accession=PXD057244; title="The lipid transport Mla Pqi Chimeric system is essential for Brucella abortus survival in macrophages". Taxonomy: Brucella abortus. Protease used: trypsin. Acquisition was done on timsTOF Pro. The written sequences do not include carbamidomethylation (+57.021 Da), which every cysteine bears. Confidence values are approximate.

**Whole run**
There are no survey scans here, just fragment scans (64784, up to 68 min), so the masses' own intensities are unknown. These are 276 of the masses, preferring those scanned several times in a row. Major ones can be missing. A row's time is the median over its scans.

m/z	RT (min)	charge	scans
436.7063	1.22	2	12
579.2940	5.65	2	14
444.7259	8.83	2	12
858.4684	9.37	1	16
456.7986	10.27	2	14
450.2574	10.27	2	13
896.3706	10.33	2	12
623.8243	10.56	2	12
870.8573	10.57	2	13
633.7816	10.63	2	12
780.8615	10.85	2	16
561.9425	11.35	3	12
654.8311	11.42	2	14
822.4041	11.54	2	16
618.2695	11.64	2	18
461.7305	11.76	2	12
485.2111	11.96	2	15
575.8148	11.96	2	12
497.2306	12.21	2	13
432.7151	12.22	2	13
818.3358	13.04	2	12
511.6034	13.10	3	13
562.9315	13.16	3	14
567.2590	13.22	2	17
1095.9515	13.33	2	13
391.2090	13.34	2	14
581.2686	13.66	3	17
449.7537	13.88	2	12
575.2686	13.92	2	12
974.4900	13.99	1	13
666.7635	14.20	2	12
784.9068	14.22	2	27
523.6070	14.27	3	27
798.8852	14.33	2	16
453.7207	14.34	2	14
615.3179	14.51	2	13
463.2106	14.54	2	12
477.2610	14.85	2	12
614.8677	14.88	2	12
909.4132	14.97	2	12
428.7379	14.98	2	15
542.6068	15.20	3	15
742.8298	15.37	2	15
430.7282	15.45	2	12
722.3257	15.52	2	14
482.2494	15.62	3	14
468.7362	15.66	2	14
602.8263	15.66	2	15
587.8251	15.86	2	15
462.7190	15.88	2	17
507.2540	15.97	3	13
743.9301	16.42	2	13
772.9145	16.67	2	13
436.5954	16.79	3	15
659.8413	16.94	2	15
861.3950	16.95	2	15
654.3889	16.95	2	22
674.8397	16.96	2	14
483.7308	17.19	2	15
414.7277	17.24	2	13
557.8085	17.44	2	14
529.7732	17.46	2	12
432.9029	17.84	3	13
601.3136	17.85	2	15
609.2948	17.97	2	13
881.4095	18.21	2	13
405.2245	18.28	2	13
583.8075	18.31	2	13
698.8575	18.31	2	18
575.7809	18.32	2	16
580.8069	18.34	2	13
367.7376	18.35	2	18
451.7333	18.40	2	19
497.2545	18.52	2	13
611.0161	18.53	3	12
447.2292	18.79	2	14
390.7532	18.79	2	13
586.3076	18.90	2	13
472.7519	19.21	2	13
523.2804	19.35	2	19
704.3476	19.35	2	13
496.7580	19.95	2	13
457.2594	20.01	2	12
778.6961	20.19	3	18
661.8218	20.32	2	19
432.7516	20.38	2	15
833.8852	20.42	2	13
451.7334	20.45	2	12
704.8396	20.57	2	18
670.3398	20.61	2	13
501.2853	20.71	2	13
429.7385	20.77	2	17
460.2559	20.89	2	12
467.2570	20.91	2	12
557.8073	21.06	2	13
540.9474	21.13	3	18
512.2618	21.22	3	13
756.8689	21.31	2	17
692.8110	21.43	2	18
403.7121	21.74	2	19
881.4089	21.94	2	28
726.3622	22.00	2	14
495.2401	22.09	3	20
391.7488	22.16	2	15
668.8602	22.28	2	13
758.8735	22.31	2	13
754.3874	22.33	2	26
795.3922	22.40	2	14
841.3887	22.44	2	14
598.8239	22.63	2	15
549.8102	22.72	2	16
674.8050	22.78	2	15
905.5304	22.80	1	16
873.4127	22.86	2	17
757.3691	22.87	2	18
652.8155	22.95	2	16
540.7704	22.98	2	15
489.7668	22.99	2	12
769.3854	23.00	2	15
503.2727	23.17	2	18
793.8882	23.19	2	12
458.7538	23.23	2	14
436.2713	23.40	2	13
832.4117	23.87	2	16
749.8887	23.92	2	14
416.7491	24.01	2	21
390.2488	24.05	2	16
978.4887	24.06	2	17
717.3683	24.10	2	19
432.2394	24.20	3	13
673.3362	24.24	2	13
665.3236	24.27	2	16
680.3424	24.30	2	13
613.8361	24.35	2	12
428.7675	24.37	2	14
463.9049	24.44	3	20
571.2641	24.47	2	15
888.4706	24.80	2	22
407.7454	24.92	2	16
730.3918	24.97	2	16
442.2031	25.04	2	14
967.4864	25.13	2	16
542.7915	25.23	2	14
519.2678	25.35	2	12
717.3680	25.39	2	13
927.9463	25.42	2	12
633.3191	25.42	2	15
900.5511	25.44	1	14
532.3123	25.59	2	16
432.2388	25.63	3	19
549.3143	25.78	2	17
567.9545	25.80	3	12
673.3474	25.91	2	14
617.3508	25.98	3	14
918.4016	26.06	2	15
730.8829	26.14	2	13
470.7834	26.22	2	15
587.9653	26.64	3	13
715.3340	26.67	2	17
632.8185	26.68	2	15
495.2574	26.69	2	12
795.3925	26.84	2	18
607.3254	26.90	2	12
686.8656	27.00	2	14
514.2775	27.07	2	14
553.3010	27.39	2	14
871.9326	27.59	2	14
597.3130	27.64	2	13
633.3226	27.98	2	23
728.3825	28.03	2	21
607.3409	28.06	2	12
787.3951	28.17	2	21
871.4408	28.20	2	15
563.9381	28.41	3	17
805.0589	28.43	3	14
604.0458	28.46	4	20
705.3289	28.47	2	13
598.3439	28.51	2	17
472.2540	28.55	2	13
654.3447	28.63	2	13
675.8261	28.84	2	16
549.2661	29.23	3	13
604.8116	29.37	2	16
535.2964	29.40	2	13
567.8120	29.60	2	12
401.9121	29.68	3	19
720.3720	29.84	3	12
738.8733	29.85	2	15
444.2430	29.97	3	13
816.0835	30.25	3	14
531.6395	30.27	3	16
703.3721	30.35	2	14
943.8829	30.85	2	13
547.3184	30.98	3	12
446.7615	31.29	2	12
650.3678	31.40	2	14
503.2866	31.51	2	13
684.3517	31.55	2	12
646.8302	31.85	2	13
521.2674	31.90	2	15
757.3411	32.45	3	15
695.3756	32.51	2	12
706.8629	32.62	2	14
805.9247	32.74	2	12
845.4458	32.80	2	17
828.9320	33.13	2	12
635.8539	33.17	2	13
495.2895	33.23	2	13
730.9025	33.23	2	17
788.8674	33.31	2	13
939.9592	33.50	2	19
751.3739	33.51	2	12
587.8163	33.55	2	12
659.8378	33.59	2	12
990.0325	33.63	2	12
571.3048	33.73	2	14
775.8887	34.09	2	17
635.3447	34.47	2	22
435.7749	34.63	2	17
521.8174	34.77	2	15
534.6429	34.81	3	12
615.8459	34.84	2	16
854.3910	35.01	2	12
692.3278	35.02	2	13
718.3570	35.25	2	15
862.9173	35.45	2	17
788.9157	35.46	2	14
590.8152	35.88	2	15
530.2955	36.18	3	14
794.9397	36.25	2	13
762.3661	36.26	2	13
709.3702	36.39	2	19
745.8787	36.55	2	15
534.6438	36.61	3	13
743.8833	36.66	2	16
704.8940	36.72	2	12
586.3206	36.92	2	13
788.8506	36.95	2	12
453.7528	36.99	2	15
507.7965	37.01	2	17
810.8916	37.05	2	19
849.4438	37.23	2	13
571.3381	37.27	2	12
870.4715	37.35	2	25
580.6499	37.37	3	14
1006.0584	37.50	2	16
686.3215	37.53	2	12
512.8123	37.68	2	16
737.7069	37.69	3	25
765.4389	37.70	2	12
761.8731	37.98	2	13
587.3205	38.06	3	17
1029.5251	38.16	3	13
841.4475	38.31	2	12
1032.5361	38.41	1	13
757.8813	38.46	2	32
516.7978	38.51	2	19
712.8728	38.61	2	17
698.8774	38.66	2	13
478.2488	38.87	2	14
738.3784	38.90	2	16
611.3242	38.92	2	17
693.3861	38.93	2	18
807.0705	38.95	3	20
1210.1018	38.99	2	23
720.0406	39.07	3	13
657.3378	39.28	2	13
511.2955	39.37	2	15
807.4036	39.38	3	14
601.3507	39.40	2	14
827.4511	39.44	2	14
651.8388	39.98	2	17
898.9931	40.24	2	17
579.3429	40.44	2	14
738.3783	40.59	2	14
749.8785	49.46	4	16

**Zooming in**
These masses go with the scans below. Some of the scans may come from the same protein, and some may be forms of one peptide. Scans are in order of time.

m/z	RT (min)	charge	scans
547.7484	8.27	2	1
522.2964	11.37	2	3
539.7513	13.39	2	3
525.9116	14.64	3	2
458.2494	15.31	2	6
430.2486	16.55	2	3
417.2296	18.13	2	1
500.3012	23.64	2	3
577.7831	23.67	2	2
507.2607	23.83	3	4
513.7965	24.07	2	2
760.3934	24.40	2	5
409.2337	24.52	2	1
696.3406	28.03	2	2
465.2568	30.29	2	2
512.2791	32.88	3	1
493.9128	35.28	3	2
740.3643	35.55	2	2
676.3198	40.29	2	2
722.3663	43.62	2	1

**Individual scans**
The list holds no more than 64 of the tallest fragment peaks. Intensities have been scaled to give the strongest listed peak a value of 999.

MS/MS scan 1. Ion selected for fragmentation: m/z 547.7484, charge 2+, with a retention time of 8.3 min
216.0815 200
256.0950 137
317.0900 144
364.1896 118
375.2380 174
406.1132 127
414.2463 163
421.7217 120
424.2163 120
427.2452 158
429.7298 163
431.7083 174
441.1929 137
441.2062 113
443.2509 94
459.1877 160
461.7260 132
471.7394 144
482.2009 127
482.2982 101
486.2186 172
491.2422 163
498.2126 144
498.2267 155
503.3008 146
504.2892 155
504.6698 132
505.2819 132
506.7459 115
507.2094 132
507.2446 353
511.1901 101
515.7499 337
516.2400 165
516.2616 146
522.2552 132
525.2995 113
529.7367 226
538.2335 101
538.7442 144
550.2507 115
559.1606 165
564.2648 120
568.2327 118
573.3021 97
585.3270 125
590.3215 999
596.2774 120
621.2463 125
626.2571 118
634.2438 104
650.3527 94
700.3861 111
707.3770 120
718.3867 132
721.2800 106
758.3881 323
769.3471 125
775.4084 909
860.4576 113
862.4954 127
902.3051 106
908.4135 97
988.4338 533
Sequence: DGM[Oxidation]GQSQLSR
Confidence in the match: confident
Source protein: Urease subunit alpha 1 (ureC1, Q93T81)
Ion assignments: {"256.0950": "b3-CH4SO", "375.2380": "y3", "429.7298": "y8-CH4SO 2+", "461.7260": "y8 2+", "503.3008": "y4", "515.7499": "precursor-CH4SO 2+", "538.7442": "precursor-H2O 2+", "573.3021": "y5-NH3", "590.3215": "y5", "700.3861": "y6-H2O", "718.3867": "y6", "758.3881": "y7-NH3", "769.3471": "b8-CH4SO", "775.4084": "y7"}

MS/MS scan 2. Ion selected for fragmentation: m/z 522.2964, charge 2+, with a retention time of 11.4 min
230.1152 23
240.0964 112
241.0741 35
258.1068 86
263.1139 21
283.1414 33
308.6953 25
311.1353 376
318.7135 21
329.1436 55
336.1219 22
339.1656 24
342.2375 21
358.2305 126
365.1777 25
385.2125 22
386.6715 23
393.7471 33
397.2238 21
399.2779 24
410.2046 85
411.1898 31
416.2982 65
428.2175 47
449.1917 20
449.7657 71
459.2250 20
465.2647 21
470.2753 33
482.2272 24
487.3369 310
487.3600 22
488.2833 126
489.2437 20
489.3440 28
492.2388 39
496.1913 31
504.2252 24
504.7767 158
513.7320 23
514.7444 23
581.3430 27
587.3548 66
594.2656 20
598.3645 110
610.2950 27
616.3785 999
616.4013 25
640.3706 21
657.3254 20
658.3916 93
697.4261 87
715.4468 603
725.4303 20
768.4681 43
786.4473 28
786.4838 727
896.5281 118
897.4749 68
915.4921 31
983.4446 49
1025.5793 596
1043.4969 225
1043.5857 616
Sequence: EQAVEAIRK
Confidence in the match: confident
Source protein: GMP synthase [glutamine-hydrolyzing] (guaA, Q577H0)
Ion assignments: {"230.1152": "a2", "240.0964": "b2-H2O", "258.1068": "b2", "308.6953": "y5 2+", "311.1353": "b3-H2O", "329.1436": "b3", "358.2305": "y6 2+", "393.7471": "y7 2+", "399.2779": "y3-NH3", "410.2046": "b4-H2O", "411.1898": "b4-NH3", "416.2982": "y3", "428.2175": "b4", "470.2753": "int(EAIR)", "487.3369": "y4", "598.3645": "y5-H2O", "610.2950": "b6-H2O", "616.3785": "y5", "697.4261": "y6-H2O", "715.4468": "y6", "768.4681": "y7-H2O", "786.4838": "y7", "896.5281": "y8-H2O", "897.4749": "b8", "1043.5857": "precursor"}

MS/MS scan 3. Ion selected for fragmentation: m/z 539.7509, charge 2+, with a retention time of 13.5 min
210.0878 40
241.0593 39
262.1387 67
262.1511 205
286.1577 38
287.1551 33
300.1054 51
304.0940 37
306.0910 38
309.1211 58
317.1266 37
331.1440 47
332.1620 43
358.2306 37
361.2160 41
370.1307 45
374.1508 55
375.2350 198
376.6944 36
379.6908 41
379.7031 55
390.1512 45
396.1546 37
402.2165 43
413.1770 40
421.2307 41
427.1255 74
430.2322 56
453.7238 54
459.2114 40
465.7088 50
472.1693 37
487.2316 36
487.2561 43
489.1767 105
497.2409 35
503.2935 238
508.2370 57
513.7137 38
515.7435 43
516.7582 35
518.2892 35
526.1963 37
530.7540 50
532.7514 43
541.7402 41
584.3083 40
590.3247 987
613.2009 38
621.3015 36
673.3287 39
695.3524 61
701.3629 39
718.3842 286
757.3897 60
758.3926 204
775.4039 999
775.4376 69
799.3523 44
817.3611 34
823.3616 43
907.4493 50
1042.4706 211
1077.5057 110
Compared with scan 1, the neutral mass is about 15.99 Da lighter. Shared peaks include scan 1's y3, y4, y5, y6 and y7. Shifted by that mass, divided by the ion's charge: scan 1's y8 2+ to 453.7238.
Sequence: DGMGQSQLSR
Confidence in the match: confident
Source protein: Urease subunit alpha 1 (ureC1, Q93T81)
Ion assignments: {"262.1511": "y2", "287.1551": "y5-NH3 2+", "304.0940": "b3", "317.1266": "int(MGQ)", "374.1508": "int(GMGQ)", "375.2350": "y3", "379.6908": "y7-NH3 2+", "453.7238": "y8 2+", "489.1767": "b5", "503.2935": "y4", "590.3247": "y5", "701.3629": "y6-NH3", "718.3842": "y6", "757.3897": "y7-H2O", "775.4039": "y7"}

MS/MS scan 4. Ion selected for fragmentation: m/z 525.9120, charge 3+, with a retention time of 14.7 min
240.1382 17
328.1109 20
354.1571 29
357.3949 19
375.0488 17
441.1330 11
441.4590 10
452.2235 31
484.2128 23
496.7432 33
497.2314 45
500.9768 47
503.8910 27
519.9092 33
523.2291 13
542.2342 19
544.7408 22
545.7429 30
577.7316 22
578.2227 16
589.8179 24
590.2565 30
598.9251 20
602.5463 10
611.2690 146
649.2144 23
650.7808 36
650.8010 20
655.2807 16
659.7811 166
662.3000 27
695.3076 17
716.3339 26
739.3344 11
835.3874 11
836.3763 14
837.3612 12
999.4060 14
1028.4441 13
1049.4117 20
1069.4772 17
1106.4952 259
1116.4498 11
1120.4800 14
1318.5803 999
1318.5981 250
Sequence: GSLPDDRPGNDNYR
Confidence in the match: probable
Source protein: Urease subunit alpha 1 (ureC1, Q93T81)
Ion assignments: {"240.1382": "b3-H2O", "328.1109": "int(PDD)", "452.2235": "y3", "484.2128": "int(PDDR)", "519.9092": "precursor-H2O 3+", "544.7408": "y9-H2O 2+", "611.2690": "y10 2+", "650.7808": "y11-H2O 2+", "659.7811": "y11 2+", "716.3339": "y12 2+", "1106.4952": "y9", "1318.5803": "y11"}

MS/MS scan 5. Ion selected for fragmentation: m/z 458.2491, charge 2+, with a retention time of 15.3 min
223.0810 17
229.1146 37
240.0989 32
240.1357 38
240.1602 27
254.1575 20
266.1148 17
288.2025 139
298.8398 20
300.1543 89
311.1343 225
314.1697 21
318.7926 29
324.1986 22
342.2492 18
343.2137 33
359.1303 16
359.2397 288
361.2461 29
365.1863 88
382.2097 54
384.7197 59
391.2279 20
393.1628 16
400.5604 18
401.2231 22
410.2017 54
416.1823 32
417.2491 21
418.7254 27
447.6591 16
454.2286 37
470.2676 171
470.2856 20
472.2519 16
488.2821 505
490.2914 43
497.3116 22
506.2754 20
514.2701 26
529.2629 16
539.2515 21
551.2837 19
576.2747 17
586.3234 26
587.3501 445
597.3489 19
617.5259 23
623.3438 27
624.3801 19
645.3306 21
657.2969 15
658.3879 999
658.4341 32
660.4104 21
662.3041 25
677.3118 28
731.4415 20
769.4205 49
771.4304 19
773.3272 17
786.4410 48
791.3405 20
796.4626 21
Compared with scan 2, this peptide measures about 128.09 Da lighter. Moved by the same mass: that scan's y3 to 288.2025 (y2 here), y4 to 359.2397 (y3 here), y5 to 488.2821 (y4 here), y6 to 587.3501 (y5 here), y7 to 658.3879 (y6 here).
Sequence: EQAVEAIR
Confidence in the match: confident
Source protein: GMP synthase [glutamine-hydrolyzing] (guaA, Q577H0)
Ion assignments: {"240.0989": "b2-H2O", "288.2025": "y2", "300.1543": "int(AVE)", "311.1343": "b3-H2O", "314.1697": "int(EAI)", "359.2397": "y3", "384.7197": "y7-H2O 2+", "410.2017": "b4-H2O", "470.2676": "y4-H2O", "488.2821": "y4", "587.3501": "y5", "658.3879": "y6", "769.4205": "y7-NH3", "786.4410": "y7"}

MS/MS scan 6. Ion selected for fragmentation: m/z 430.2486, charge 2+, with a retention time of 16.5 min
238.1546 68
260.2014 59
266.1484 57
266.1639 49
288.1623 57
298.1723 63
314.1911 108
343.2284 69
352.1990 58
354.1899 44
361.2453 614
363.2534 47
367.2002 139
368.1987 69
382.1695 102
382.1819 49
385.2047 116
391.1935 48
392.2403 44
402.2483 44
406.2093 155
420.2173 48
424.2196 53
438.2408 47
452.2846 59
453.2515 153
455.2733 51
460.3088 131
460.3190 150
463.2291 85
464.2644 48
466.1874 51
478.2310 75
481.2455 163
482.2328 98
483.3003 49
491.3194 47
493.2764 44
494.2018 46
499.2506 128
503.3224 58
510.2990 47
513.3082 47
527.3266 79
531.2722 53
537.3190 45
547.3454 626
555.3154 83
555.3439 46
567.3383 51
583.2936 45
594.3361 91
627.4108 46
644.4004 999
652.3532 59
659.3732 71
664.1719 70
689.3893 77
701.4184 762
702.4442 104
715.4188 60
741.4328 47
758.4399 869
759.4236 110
Sequence: TGGPSVTIK
Confidence in the match: confident
Source protein: GMP synthase [glutamine-hydrolyzing] (guaA, Q577H0)
Ion assignments: {"314.1911": "y6-NH3 2+", "361.2453": "y3", "382.1695": "b5-H2O", "460.3088": "y4", "481.2455": "b6-H2O", "499.2506": "b6", "547.3454": "y5", "644.4004": "y6", "701.4184": "y7", "758.4399": "y8"}

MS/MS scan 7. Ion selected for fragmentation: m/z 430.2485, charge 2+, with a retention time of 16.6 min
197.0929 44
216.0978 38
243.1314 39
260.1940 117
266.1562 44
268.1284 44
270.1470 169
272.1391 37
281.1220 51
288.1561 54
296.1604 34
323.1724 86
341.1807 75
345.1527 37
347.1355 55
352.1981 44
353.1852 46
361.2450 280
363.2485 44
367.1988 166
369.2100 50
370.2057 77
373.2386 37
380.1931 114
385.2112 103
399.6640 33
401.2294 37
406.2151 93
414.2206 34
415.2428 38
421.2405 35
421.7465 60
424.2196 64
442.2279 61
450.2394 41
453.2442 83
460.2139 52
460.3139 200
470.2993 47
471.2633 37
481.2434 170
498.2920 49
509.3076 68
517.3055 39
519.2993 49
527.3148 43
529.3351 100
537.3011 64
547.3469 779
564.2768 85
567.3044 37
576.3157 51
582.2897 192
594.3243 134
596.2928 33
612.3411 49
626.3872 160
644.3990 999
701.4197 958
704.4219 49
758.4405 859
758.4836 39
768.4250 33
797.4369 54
Same precursor as scan 6 and at about the same time. Recurring here: that scan's y3, y4, y5, y6, y7 and y8.
Sequence: TGGPSVTIK
Confidence in the match: confident
Source protein: GMP synthase [glutamine-hydrolyzing] (guaA, Q577H0)
Ion assignments: {"216.0978": "b3", "260.1940": "y2", "270.1470": "int(SVT-H2O)", "288.1561": "int(SVT)", "341.1807": "int(GPSV)", "361.2450": "y3", "385.2112": "int(PSVT)", "421.2405": "precursor-H2O 2+", "460.3139": "y4", "481.2434": "b6-H2O", "498.2920": "int(PSVTI)", "529.3351": "y5-H2O", "547.3469": "y5", "582.2897": "b7-H2O", "626.3872": "y6-H2O", "644.3990": "y6", "701.4197": "y7", "758.4405": "y8"}

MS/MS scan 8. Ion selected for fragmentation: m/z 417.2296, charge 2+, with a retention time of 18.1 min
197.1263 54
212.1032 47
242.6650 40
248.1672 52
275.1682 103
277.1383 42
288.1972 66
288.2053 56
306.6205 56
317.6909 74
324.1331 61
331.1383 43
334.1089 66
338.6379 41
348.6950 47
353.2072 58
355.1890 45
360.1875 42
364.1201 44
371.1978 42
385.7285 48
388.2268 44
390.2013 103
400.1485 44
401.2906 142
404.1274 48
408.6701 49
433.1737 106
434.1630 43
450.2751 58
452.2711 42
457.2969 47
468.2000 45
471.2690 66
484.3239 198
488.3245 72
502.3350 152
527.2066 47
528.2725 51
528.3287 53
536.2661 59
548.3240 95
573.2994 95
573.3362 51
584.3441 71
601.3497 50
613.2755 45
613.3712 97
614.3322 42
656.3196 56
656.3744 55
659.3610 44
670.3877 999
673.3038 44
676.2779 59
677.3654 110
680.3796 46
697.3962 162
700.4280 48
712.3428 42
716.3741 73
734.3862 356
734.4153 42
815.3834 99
Sequence: VGEM[Oxidation]IIR
Confidence in the match: confident
Source protein: Urease subunit alpha 1 (ureC1, Q93T81)
Ion assignments: {"288.2053": "y2", "401.2906": "y3", "433.1737": "b4", "484.3239": "y4-CH4SO", "548.3240": "y4", "613.3712": "y5-CH4SO", "659.3610": "y5-H2O", "670.3877": "y6-CH4SO", "677.3654": "y5", "716.3741": "y6-H2O", "734.3862": "y6"}

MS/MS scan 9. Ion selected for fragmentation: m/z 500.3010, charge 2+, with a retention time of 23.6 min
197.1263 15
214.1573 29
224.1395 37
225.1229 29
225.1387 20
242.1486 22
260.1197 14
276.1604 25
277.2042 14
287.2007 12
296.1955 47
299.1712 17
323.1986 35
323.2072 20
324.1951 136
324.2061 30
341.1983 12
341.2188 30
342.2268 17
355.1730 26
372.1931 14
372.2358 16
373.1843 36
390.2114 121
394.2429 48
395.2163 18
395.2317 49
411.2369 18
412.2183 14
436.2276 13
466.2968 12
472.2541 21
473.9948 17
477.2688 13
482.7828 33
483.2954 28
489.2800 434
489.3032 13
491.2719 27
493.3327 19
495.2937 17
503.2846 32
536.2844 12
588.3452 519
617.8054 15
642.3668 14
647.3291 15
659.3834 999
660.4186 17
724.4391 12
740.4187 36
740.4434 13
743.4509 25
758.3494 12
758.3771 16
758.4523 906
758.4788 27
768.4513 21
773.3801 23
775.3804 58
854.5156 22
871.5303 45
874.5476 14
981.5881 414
Sequence: QLVAVVNTR
Confidence in the match: confident
Source protein: Urease subunit alpha 1 (ureC1, Q93T81)
Ion assignments: {"214.1573": "a2", "224.1395": "b2-H2O", "225.1229": "b2-NH3", "242.1486": "b2", "323.2072": "b3-H2O", "324.1951": "b3-NH3", "341.2188": "b3", "372.1931": "y3-H2O", "373.1843": "y3-NH3", "390.2114": "y3", "394.2429": "b4-H2O", "395.2317": "b4-NH3", "472.2541": "y4-NH3", "489.2800": "y4", "588.3452": "y5", "642.3668": "y6-NH3", "659.3834": "y6", "724.4391": "b7", "740.4434": "y7-H2O", "758.4523": "y7", "854.5156": "y8-NH3", "871.5303": "y8"}

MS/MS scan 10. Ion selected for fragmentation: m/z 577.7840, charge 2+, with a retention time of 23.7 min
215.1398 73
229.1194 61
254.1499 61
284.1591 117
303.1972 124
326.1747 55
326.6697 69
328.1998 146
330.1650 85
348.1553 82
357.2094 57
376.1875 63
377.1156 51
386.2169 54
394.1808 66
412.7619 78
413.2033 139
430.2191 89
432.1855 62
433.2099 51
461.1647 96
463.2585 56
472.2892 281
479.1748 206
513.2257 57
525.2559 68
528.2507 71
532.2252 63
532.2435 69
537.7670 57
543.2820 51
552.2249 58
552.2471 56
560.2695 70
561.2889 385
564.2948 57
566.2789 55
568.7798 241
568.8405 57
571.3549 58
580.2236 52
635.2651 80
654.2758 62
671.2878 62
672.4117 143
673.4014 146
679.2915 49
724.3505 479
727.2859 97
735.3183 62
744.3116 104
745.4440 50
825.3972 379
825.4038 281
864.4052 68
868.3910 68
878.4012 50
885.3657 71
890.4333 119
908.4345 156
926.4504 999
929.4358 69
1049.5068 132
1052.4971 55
Sequence: DLTTYGEEVK
Confidence in the match: probable
Source protein: Urease subunit alpha 1 (ureC1, Q93T81)
Ion assignments: {"215.1398": "int(LT)", "229.1194": "b2", "330.1650": "b3", "357.2094": "y3-H2O", "413.2033": "y7 2+", "479.1748": "int(YGEE)", "543.2820": "y5-H2O", "561.2889": "y5", "568.7798": "precursor-H2O 2+", "724.3505": "y6", "825.3972": "y7", "908.4345": "y8-H2O", "926.4504": "y8"}

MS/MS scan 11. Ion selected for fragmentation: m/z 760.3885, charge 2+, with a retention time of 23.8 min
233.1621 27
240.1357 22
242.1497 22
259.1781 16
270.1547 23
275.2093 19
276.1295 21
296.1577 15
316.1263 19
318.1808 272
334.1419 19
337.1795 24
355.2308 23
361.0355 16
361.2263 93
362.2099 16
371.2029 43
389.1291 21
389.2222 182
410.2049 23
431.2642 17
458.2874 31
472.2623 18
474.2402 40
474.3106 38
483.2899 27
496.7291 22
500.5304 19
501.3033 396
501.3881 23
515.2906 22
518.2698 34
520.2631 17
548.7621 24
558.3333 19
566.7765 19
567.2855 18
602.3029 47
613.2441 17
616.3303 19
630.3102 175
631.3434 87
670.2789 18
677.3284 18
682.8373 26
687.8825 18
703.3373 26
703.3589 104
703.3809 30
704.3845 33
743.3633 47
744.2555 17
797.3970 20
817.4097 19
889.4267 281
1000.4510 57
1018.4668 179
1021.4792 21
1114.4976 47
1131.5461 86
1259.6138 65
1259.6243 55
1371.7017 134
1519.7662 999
Sequence: FIGALEGESDPEKK
Confidence in the match: confident
Source protein: GMP synthase [glutamine-hydrolyzing] (guaA, Q577H0)
Ion assignments: {"233.1621": "a2", "242.1497": "int(IGA)", "275.2093": "y2", "318.1808": "b3", "361.2263": "a4", "371.2029": "b4-H2O", "389.1291": "int(GESD)", "389.2222": "b4", "483.2899": "y4-H2O", "501.3033": "y4", "616.3303": "y5", "630.3102": "y12 2+", "631.3434": "b6", "703.3589": "y6", "817.4097": "b8", "889.4267": "y8", "1000.4510": "y9-H2O", "1018.4668": "y9", "1131.5461": "y10", "1259.6138": "y12", "1519.7662": "precursor"}

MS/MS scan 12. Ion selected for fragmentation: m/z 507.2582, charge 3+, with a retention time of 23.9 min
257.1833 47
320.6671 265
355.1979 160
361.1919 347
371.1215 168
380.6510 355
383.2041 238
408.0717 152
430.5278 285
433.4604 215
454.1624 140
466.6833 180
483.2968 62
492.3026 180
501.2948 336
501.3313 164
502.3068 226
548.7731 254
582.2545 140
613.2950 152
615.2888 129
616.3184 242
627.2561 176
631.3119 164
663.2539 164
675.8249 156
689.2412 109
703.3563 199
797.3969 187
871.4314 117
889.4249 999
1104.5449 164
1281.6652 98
Same neutral mass as scan 11, at another charge and at about the same time. Recurring here: scan 11's y4, y5, y6 and y8.
Sequence: FIGALEGESDPEKK
Confidence in the match: probable
Source protein: GMP synthase [glutamine-hydrolyzing] (guaA, Q577H0)
Ion assignments: {"483.2968": "y4-H2O", "501.2948": "y4", "502.3068": "b5", "616.3184": "y5", "703.3563": "y6", "871.4314": "y8-H2O", "889.4249": "y8"}

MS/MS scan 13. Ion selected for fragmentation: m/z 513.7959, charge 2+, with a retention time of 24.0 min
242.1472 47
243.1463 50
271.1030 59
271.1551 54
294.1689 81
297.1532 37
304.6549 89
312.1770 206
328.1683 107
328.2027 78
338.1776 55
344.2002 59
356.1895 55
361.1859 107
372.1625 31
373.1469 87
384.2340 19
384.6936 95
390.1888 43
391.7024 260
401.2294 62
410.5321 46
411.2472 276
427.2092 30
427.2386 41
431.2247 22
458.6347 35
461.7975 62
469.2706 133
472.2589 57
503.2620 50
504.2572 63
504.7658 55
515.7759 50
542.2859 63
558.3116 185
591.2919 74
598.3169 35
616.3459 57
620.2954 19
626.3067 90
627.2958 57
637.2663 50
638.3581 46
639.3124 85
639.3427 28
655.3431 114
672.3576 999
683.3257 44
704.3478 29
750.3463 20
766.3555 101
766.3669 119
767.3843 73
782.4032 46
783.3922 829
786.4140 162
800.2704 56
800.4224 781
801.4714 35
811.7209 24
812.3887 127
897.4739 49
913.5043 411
Sequence: LLQNFVHR
Confidence in the match: confident
Source protein: GMP synthase [glutamine-hydrolyzing] (guaA, Q577H0)
Ion assignments: {"294.1689": "y2-H2O", "312.1770": "y2", "328.1683": "y5-NH3 2+", "361.1859": "int(NFV)", "411.2472": "y3", "469.2706": "b4", "503.2620": "int(LQNF)", "558.3116": "y4", "616.3459": "b5", "655.3431": "y5-NH3", "672.3576": "y5", "783.3922": "y6-NH3", "800.4224": "y6", "913.5043": "y7"}

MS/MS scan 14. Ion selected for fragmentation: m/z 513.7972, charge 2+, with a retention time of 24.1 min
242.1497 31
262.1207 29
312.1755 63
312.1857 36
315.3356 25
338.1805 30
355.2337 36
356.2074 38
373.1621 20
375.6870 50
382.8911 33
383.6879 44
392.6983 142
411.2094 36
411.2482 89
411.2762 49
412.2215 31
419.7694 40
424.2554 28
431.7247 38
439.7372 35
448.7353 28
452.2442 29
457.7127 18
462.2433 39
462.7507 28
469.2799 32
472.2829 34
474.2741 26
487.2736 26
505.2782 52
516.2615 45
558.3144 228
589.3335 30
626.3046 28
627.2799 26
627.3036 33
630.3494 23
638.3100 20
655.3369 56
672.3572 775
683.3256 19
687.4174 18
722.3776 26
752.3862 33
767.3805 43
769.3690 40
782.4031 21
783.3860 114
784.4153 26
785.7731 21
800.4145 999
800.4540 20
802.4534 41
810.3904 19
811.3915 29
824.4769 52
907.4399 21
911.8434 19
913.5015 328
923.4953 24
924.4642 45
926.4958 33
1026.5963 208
The same precursor as scan 13 and at about the same time. Recurring here: that scan's b4, y2, y3, y4, y5, y6 and y7.
Sequence: LLQNFVHR
Confidence in the match: confident
Source protein: GMP synthase [glutamine-hydrolyzing] (guaA, Q577H0)
Ion assignments: {"242.1497": "int(LQ)", "262.1207": "int(NF)", "312.1755": "y2", "355.2337": "b3", "411.2482": "y3", "448.7353": "y7-NH3 2+", "452.2442": "b4-NH3", "469.2799": "b4", "505.2782": "precursor-NH3 2+", "558.3144": "y4", "655.3369": "y5-NH3", "672.3572": "y5", "783.3860": "y6-NH3", "800.4145": "y6", "913.5015": "y7"}

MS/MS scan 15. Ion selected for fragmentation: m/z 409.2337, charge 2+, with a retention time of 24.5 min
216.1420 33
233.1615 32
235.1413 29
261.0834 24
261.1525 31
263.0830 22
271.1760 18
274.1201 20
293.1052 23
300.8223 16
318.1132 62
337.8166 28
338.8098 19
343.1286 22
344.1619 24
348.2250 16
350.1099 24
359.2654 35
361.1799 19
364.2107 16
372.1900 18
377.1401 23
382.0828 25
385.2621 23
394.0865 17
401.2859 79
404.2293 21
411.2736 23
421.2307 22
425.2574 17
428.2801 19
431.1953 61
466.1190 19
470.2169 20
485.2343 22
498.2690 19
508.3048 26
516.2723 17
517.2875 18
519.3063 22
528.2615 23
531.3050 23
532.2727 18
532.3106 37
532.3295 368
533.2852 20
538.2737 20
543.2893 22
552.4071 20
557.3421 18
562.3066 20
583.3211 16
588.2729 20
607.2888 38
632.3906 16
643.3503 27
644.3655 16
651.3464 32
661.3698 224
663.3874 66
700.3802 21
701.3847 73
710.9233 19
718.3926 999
Against scan 8, this peptide measures about 15.99 Da lighter. Recurring here: scan 8's y3. Moved by the same mass: that scan's y4 to 532.3295, y5 to 661.3698, y6 to 718.3926.
Sequence: VGEMIIR
Confidence in the match: confident
Source protein: Urease subunit alpha 1 (ureC1, Q93T81)
Ion assignments: {"271.1760": "y2-NH3", "318.1132": "int(GEM)", "401.2859": "y3", "431.1953": "int(GEMI)", "532.3295": "y4", "643.3503": "b6", "661.3698": "y5", "700.3802": "y6-H2O", "718.3926": "y6"}

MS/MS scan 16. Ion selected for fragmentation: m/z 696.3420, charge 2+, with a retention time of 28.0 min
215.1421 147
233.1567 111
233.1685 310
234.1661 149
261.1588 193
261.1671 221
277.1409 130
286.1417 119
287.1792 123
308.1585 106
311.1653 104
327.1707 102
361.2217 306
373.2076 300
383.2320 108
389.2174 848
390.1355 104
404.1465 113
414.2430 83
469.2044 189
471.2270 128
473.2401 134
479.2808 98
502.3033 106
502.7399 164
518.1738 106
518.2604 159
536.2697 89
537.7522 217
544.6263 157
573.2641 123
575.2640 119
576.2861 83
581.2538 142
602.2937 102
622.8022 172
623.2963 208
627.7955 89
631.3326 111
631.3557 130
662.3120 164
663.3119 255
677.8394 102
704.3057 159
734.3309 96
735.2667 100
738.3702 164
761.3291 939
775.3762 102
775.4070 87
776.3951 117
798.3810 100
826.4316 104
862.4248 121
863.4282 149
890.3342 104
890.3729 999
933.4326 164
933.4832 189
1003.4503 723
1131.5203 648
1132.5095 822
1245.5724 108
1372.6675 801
Compared with scan 12, this peptide measures about 128.08 Da lighter. Shared peaks include scan 12's b5. Moved by the same mass: that scan's y4 to 373.2076 (y3 here), y6 to 575.2640 (y5 here), y8 to 761.3291 (y7 here).
Sequence: FIGALEGESDPEK
Confidence in the match: confident
Source protein: GMP synthase [glutamine-hydrolyzing] (guaA, Q577H0)
Ion assignments: {"233.1685": "a2", "261.1588": "b2", "361.2217": "a4", "373.2076": "y3", "389.2174": "b4", "502.3033": "b5", "537.7522": "y10 2+", "575.2640": "y5", "622.8022": "y12 2+", "631.3557": "b6", "704.3057": "y6", "761.3291": "y7", "890.3729": "y8", "1003.4503": "y9", "1131.5203": "y11", "1245.5724": "b12"}

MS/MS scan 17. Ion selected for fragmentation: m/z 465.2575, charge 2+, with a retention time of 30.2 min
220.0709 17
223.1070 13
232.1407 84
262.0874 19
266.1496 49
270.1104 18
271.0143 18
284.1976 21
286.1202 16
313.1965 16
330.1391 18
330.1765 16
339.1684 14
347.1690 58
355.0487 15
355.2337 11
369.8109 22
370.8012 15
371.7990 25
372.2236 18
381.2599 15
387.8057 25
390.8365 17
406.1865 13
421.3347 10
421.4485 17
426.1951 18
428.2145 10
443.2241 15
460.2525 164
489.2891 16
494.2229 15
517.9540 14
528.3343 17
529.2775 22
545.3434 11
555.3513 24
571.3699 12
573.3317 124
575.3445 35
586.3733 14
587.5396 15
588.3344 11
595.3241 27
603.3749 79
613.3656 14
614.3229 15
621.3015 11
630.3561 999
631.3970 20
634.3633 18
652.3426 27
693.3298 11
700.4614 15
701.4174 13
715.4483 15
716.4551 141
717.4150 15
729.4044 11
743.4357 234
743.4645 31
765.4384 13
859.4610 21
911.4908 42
Sequence: ADIGLLDGR
Confidence in the match: confident
Source protein: Urease subunit alpha 1 (ureC1, Q93T81)
Ion assignments: {"232.1407": "y2", "284.1976": "int(IGL)", "330.1391": "y3-NH3", "339.1684": "b4-H2O", "347.1690": "y3", "372.2236": "y7 2+", "443.2241": "y4-NH3", "460.2525": "y4", "573.3317": "y5", "630.3561": "y6", "743.4357": "y7"}

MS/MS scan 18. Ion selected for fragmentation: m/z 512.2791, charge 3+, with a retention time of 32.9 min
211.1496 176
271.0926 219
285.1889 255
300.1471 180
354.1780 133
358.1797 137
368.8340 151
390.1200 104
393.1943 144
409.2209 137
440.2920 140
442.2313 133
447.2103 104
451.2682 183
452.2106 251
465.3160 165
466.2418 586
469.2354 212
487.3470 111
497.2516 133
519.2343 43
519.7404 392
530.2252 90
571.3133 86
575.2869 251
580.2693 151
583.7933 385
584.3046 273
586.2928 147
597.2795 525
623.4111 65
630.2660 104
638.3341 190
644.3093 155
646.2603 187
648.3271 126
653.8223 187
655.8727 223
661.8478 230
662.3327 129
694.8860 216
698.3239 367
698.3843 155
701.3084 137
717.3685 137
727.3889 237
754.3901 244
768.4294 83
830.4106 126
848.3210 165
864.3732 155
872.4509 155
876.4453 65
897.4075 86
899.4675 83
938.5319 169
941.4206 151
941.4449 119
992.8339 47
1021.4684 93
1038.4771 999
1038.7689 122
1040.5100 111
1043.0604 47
Sequence: IVGVKPGWTMGAYR
Confidence in the match: confident
Source protein: GMP synthase [glutamine-hydrolyzing] (guaA, Q577H0)
Ion assignments: {"285.1889": "int(GVK)", "409.2209": "y3", "466.2418": "y4", "519.7404": "y9 2+", "575.2869": "y10-NH3 2+", "583.7933": "y10 2+", "597.2795": "y5", "630.2660": "int(PGWTMG)", "661.8478": "y12 2+", "698.3239": "y6", "938.5319": "b9", "941.4206": "y8", "1021.4684": "y9-NH3", "1038.4771": "y9"}

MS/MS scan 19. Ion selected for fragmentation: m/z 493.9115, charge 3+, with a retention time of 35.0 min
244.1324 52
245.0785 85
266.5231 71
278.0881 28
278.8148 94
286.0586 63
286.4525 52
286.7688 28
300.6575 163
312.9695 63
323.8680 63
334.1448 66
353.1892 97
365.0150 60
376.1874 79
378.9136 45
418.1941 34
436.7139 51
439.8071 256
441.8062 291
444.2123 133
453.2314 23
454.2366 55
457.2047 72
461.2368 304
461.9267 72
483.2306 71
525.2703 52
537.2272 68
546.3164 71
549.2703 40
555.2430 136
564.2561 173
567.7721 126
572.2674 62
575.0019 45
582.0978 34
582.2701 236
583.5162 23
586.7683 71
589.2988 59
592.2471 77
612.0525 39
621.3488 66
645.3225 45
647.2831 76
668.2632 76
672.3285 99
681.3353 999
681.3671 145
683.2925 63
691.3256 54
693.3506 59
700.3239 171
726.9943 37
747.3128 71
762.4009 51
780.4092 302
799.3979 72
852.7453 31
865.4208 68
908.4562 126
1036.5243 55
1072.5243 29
Sequence: KDEAQQVVEMFR
Confidence in the match: confident
Source protein: GMP synthase [glutamine-hydrolyzing] (guaA, Q577H0)
Ion assignments: {"244.1324": "b2", "245.0785": "int(DE)", "444.2123": "b4", "453.2314": "y3", "457.2047": "int(EAQQ)", "555.2430": "b5-NH3", "564.2561": "y4-H2O", "572.2674": "b5", "582.2701": "y4", "672.3285": "a6", "681.3353": "y5", "683.2925": "b6-NH3", "700.3239": "b6", "762.4009": "y6-H2O", "780.4092": "y6", "799.3979": "b7", "908.4562": "y7", "1036.5243": "y8"}

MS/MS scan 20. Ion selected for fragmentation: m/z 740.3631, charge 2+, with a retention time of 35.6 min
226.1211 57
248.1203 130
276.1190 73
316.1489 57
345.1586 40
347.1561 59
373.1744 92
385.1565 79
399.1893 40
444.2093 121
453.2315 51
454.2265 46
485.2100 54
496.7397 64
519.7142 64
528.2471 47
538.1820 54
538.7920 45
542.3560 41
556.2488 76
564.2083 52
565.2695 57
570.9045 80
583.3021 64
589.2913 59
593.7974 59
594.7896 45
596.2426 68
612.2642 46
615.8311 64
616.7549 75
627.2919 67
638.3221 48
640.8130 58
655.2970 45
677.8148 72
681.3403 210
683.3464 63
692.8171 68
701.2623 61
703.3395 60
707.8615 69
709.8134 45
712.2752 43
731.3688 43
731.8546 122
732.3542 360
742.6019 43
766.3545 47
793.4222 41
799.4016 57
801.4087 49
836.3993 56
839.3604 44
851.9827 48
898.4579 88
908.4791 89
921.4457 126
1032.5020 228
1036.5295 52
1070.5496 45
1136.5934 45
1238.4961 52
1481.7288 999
The same neutral mass as scan 19, in a different charge state. Recurring here: that scan's b4, b7, y3, y5 and y8.
Sequence: KDEAQQVVEMFR
Confidence in the match: confident
Source protein: GMP synthase [glutamine-hydrolyzing] (guaA, Q577H0)
Ion assignments: {"226.1211": "b2-H2O", "373.1744": "b3", "444.2093": "b4", "453.2315": "y3", "681.3403": "y5", "731.3688": "precursor-H2O 2+", "731.8546": "precursor-NH3 2+", "799.4016": "b7", "898.4579": "b8", "908.4791": "y7", "1036.5295": "y8"}

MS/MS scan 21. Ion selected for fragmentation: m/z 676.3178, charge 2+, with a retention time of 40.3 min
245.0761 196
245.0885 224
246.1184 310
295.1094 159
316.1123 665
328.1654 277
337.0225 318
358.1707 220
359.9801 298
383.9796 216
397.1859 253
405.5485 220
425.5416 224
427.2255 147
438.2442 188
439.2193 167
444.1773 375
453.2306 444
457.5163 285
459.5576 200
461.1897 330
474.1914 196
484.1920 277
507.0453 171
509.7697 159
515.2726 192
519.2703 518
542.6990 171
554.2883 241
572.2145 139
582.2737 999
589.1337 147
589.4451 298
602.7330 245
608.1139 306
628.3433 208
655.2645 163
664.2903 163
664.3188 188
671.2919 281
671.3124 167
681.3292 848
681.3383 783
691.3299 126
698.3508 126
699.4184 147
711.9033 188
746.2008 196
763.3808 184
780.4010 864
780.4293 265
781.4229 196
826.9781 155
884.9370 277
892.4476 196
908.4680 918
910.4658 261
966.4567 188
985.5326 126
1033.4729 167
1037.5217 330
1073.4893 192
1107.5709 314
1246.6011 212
Against scan 20, this peptide measures about 128.09 Da lighter. Shared peaks include that scan's y3, y5 and y7. Shifted by that mass: scan 20's b3 to 245.0761 (b2 here), b4 to 316.1123 (b3 here).
Sequence: DEAQQVVEMFR
Confidence in the match: confident
Source protein: GMP synthase [glutamine-hydrolyzing] (guaA, Q577H0)
Ion assignments: {"245.0761": "b2", "316.1123": "b3", "444.1773": "b4", "453.2306": "y3", "509.7697": "y8-H2O 2+", "554.2883": "y9 2+", "582.2737": "y4", "664.3188": "y5-NH3", "671.2919": "b6", "681.3383": "y5", "763.3808": "y6-NH3", "780.4010": "y6", "908.4680": "y7", "1107.5709": "y9"}

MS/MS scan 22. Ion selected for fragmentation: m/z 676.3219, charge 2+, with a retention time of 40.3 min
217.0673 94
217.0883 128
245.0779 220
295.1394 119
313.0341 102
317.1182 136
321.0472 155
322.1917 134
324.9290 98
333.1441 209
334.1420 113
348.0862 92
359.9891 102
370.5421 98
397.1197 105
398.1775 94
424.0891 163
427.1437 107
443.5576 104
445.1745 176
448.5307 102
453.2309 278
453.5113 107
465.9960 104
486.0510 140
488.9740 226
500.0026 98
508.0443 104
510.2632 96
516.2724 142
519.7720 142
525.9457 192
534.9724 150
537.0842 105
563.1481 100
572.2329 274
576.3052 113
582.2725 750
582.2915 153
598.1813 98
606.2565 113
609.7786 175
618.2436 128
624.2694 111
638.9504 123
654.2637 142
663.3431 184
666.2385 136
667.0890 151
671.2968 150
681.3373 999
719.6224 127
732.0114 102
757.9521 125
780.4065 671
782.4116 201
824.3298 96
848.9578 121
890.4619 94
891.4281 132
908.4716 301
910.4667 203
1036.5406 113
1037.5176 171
The same precursor as scan 21 and at about the same time. Recurring here: scan 21's b2, b6, y3, y4, y5, y6 and y7.
Sequence: DEAQQVVEMFR
Confidence in the match: confident
Source protein: GMP synthase [glutamine-hydrolyzing] (guaA, Q577H0)
Ion assignments: {"245.0779": "b2", "322.1917": "y2", "427.1437": "b4-NH3", "453.2309": "y3", "572.2329": "b5", "582.2725": "y4", "654.2637": "b6-NH3", "671.2968": "b6", "681.3373": "y5", "780.4065": "y6", "890.4619": "y7-H2O", "891.4281": "y7-NH3", "908.4716": "y7", "1036.5406": "y8"}

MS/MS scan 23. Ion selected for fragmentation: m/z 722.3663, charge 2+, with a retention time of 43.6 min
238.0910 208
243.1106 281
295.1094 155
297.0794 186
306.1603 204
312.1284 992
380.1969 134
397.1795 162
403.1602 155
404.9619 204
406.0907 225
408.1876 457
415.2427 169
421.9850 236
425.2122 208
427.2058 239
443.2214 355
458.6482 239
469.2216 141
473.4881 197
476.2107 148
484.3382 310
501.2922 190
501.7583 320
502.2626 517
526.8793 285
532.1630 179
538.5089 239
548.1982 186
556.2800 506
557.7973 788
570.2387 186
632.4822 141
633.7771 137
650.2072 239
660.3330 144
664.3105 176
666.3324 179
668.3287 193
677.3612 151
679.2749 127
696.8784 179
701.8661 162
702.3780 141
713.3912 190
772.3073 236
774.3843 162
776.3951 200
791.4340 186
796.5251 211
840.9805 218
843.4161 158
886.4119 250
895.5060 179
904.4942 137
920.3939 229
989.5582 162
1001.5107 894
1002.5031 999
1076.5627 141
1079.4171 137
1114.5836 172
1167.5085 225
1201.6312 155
Sequence: GNASLPGALEEMVR
Confidence in the match: probable
Source protein: Urease subunit alpha 1 (ureC1, Q93T81)
Ion assignments: {"243.1106": "b3", "312.1284": "b4-H2O", "425.2122": "b5-H2O", "443.2214": "b5", "557.7973": "y10 2+", "668.3287": "b8", "776.3951": "y6", "1001.5107": "y9", "1114.5836": "y10", "1201.6312": "y11"}

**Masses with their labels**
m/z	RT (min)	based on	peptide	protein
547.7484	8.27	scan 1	DGM[Oxidation]GQSQLSR	ureC1
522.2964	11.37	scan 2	EQAVEAIRK	guaA
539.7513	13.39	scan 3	DGMGQSQLSR	ureC1
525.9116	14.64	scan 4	GSLPDDRPGNDNYR	ureC1
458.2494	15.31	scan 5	EQAVEAIR	guaA
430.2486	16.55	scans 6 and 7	TGGPSVTIK	guaA
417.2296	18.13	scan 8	VGEM[Oxidation]IIR	ureC1
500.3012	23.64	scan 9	QLVAVVNTR	ureC1
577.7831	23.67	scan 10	DLTTYGEEVK	ureC1
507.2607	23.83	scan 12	FIGALEGESDPEKK	guaA
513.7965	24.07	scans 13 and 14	LLQNFVHR	guaA
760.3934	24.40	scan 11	FIGALEGESDPEKK	guaA
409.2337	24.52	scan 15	VGEMIIR	ureC1
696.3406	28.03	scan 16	FIGALEGESDPEK	guaA
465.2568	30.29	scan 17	ADIGLLDGR	ureC1
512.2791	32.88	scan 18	IVGVKPGWTMGAYR	guaA
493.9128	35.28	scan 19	KDEAQQVVEMFR	guaA
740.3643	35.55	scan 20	KDEAQQVVEMFR	guaA
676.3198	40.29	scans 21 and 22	DEAQQVVEMFR	guaA
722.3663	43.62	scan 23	GNASLPGALEEMVR	ureC1

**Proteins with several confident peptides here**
- Scans 1, 3, 4, 8, 9, 10, 15, 17 and 23: 7 peptides of Urease subunit alpha 1 (ureC1, Q93T81). These scans cover residues 36-45, 54-63, 86-94, 199-212, 369-375, 388-401 and 512-520 of its 570 residues.
- Scans 2, 5, 6, 7, 11, 12, 13, 14, 16, 18, 19, 20, 21 and 22: 9 peptides of GMP synthase [glutamine-hydrolyzing] (guaA, Q577H0). These scans cover residues 188-218, 262-273, 289-302 and 343-351 of its 520 residues.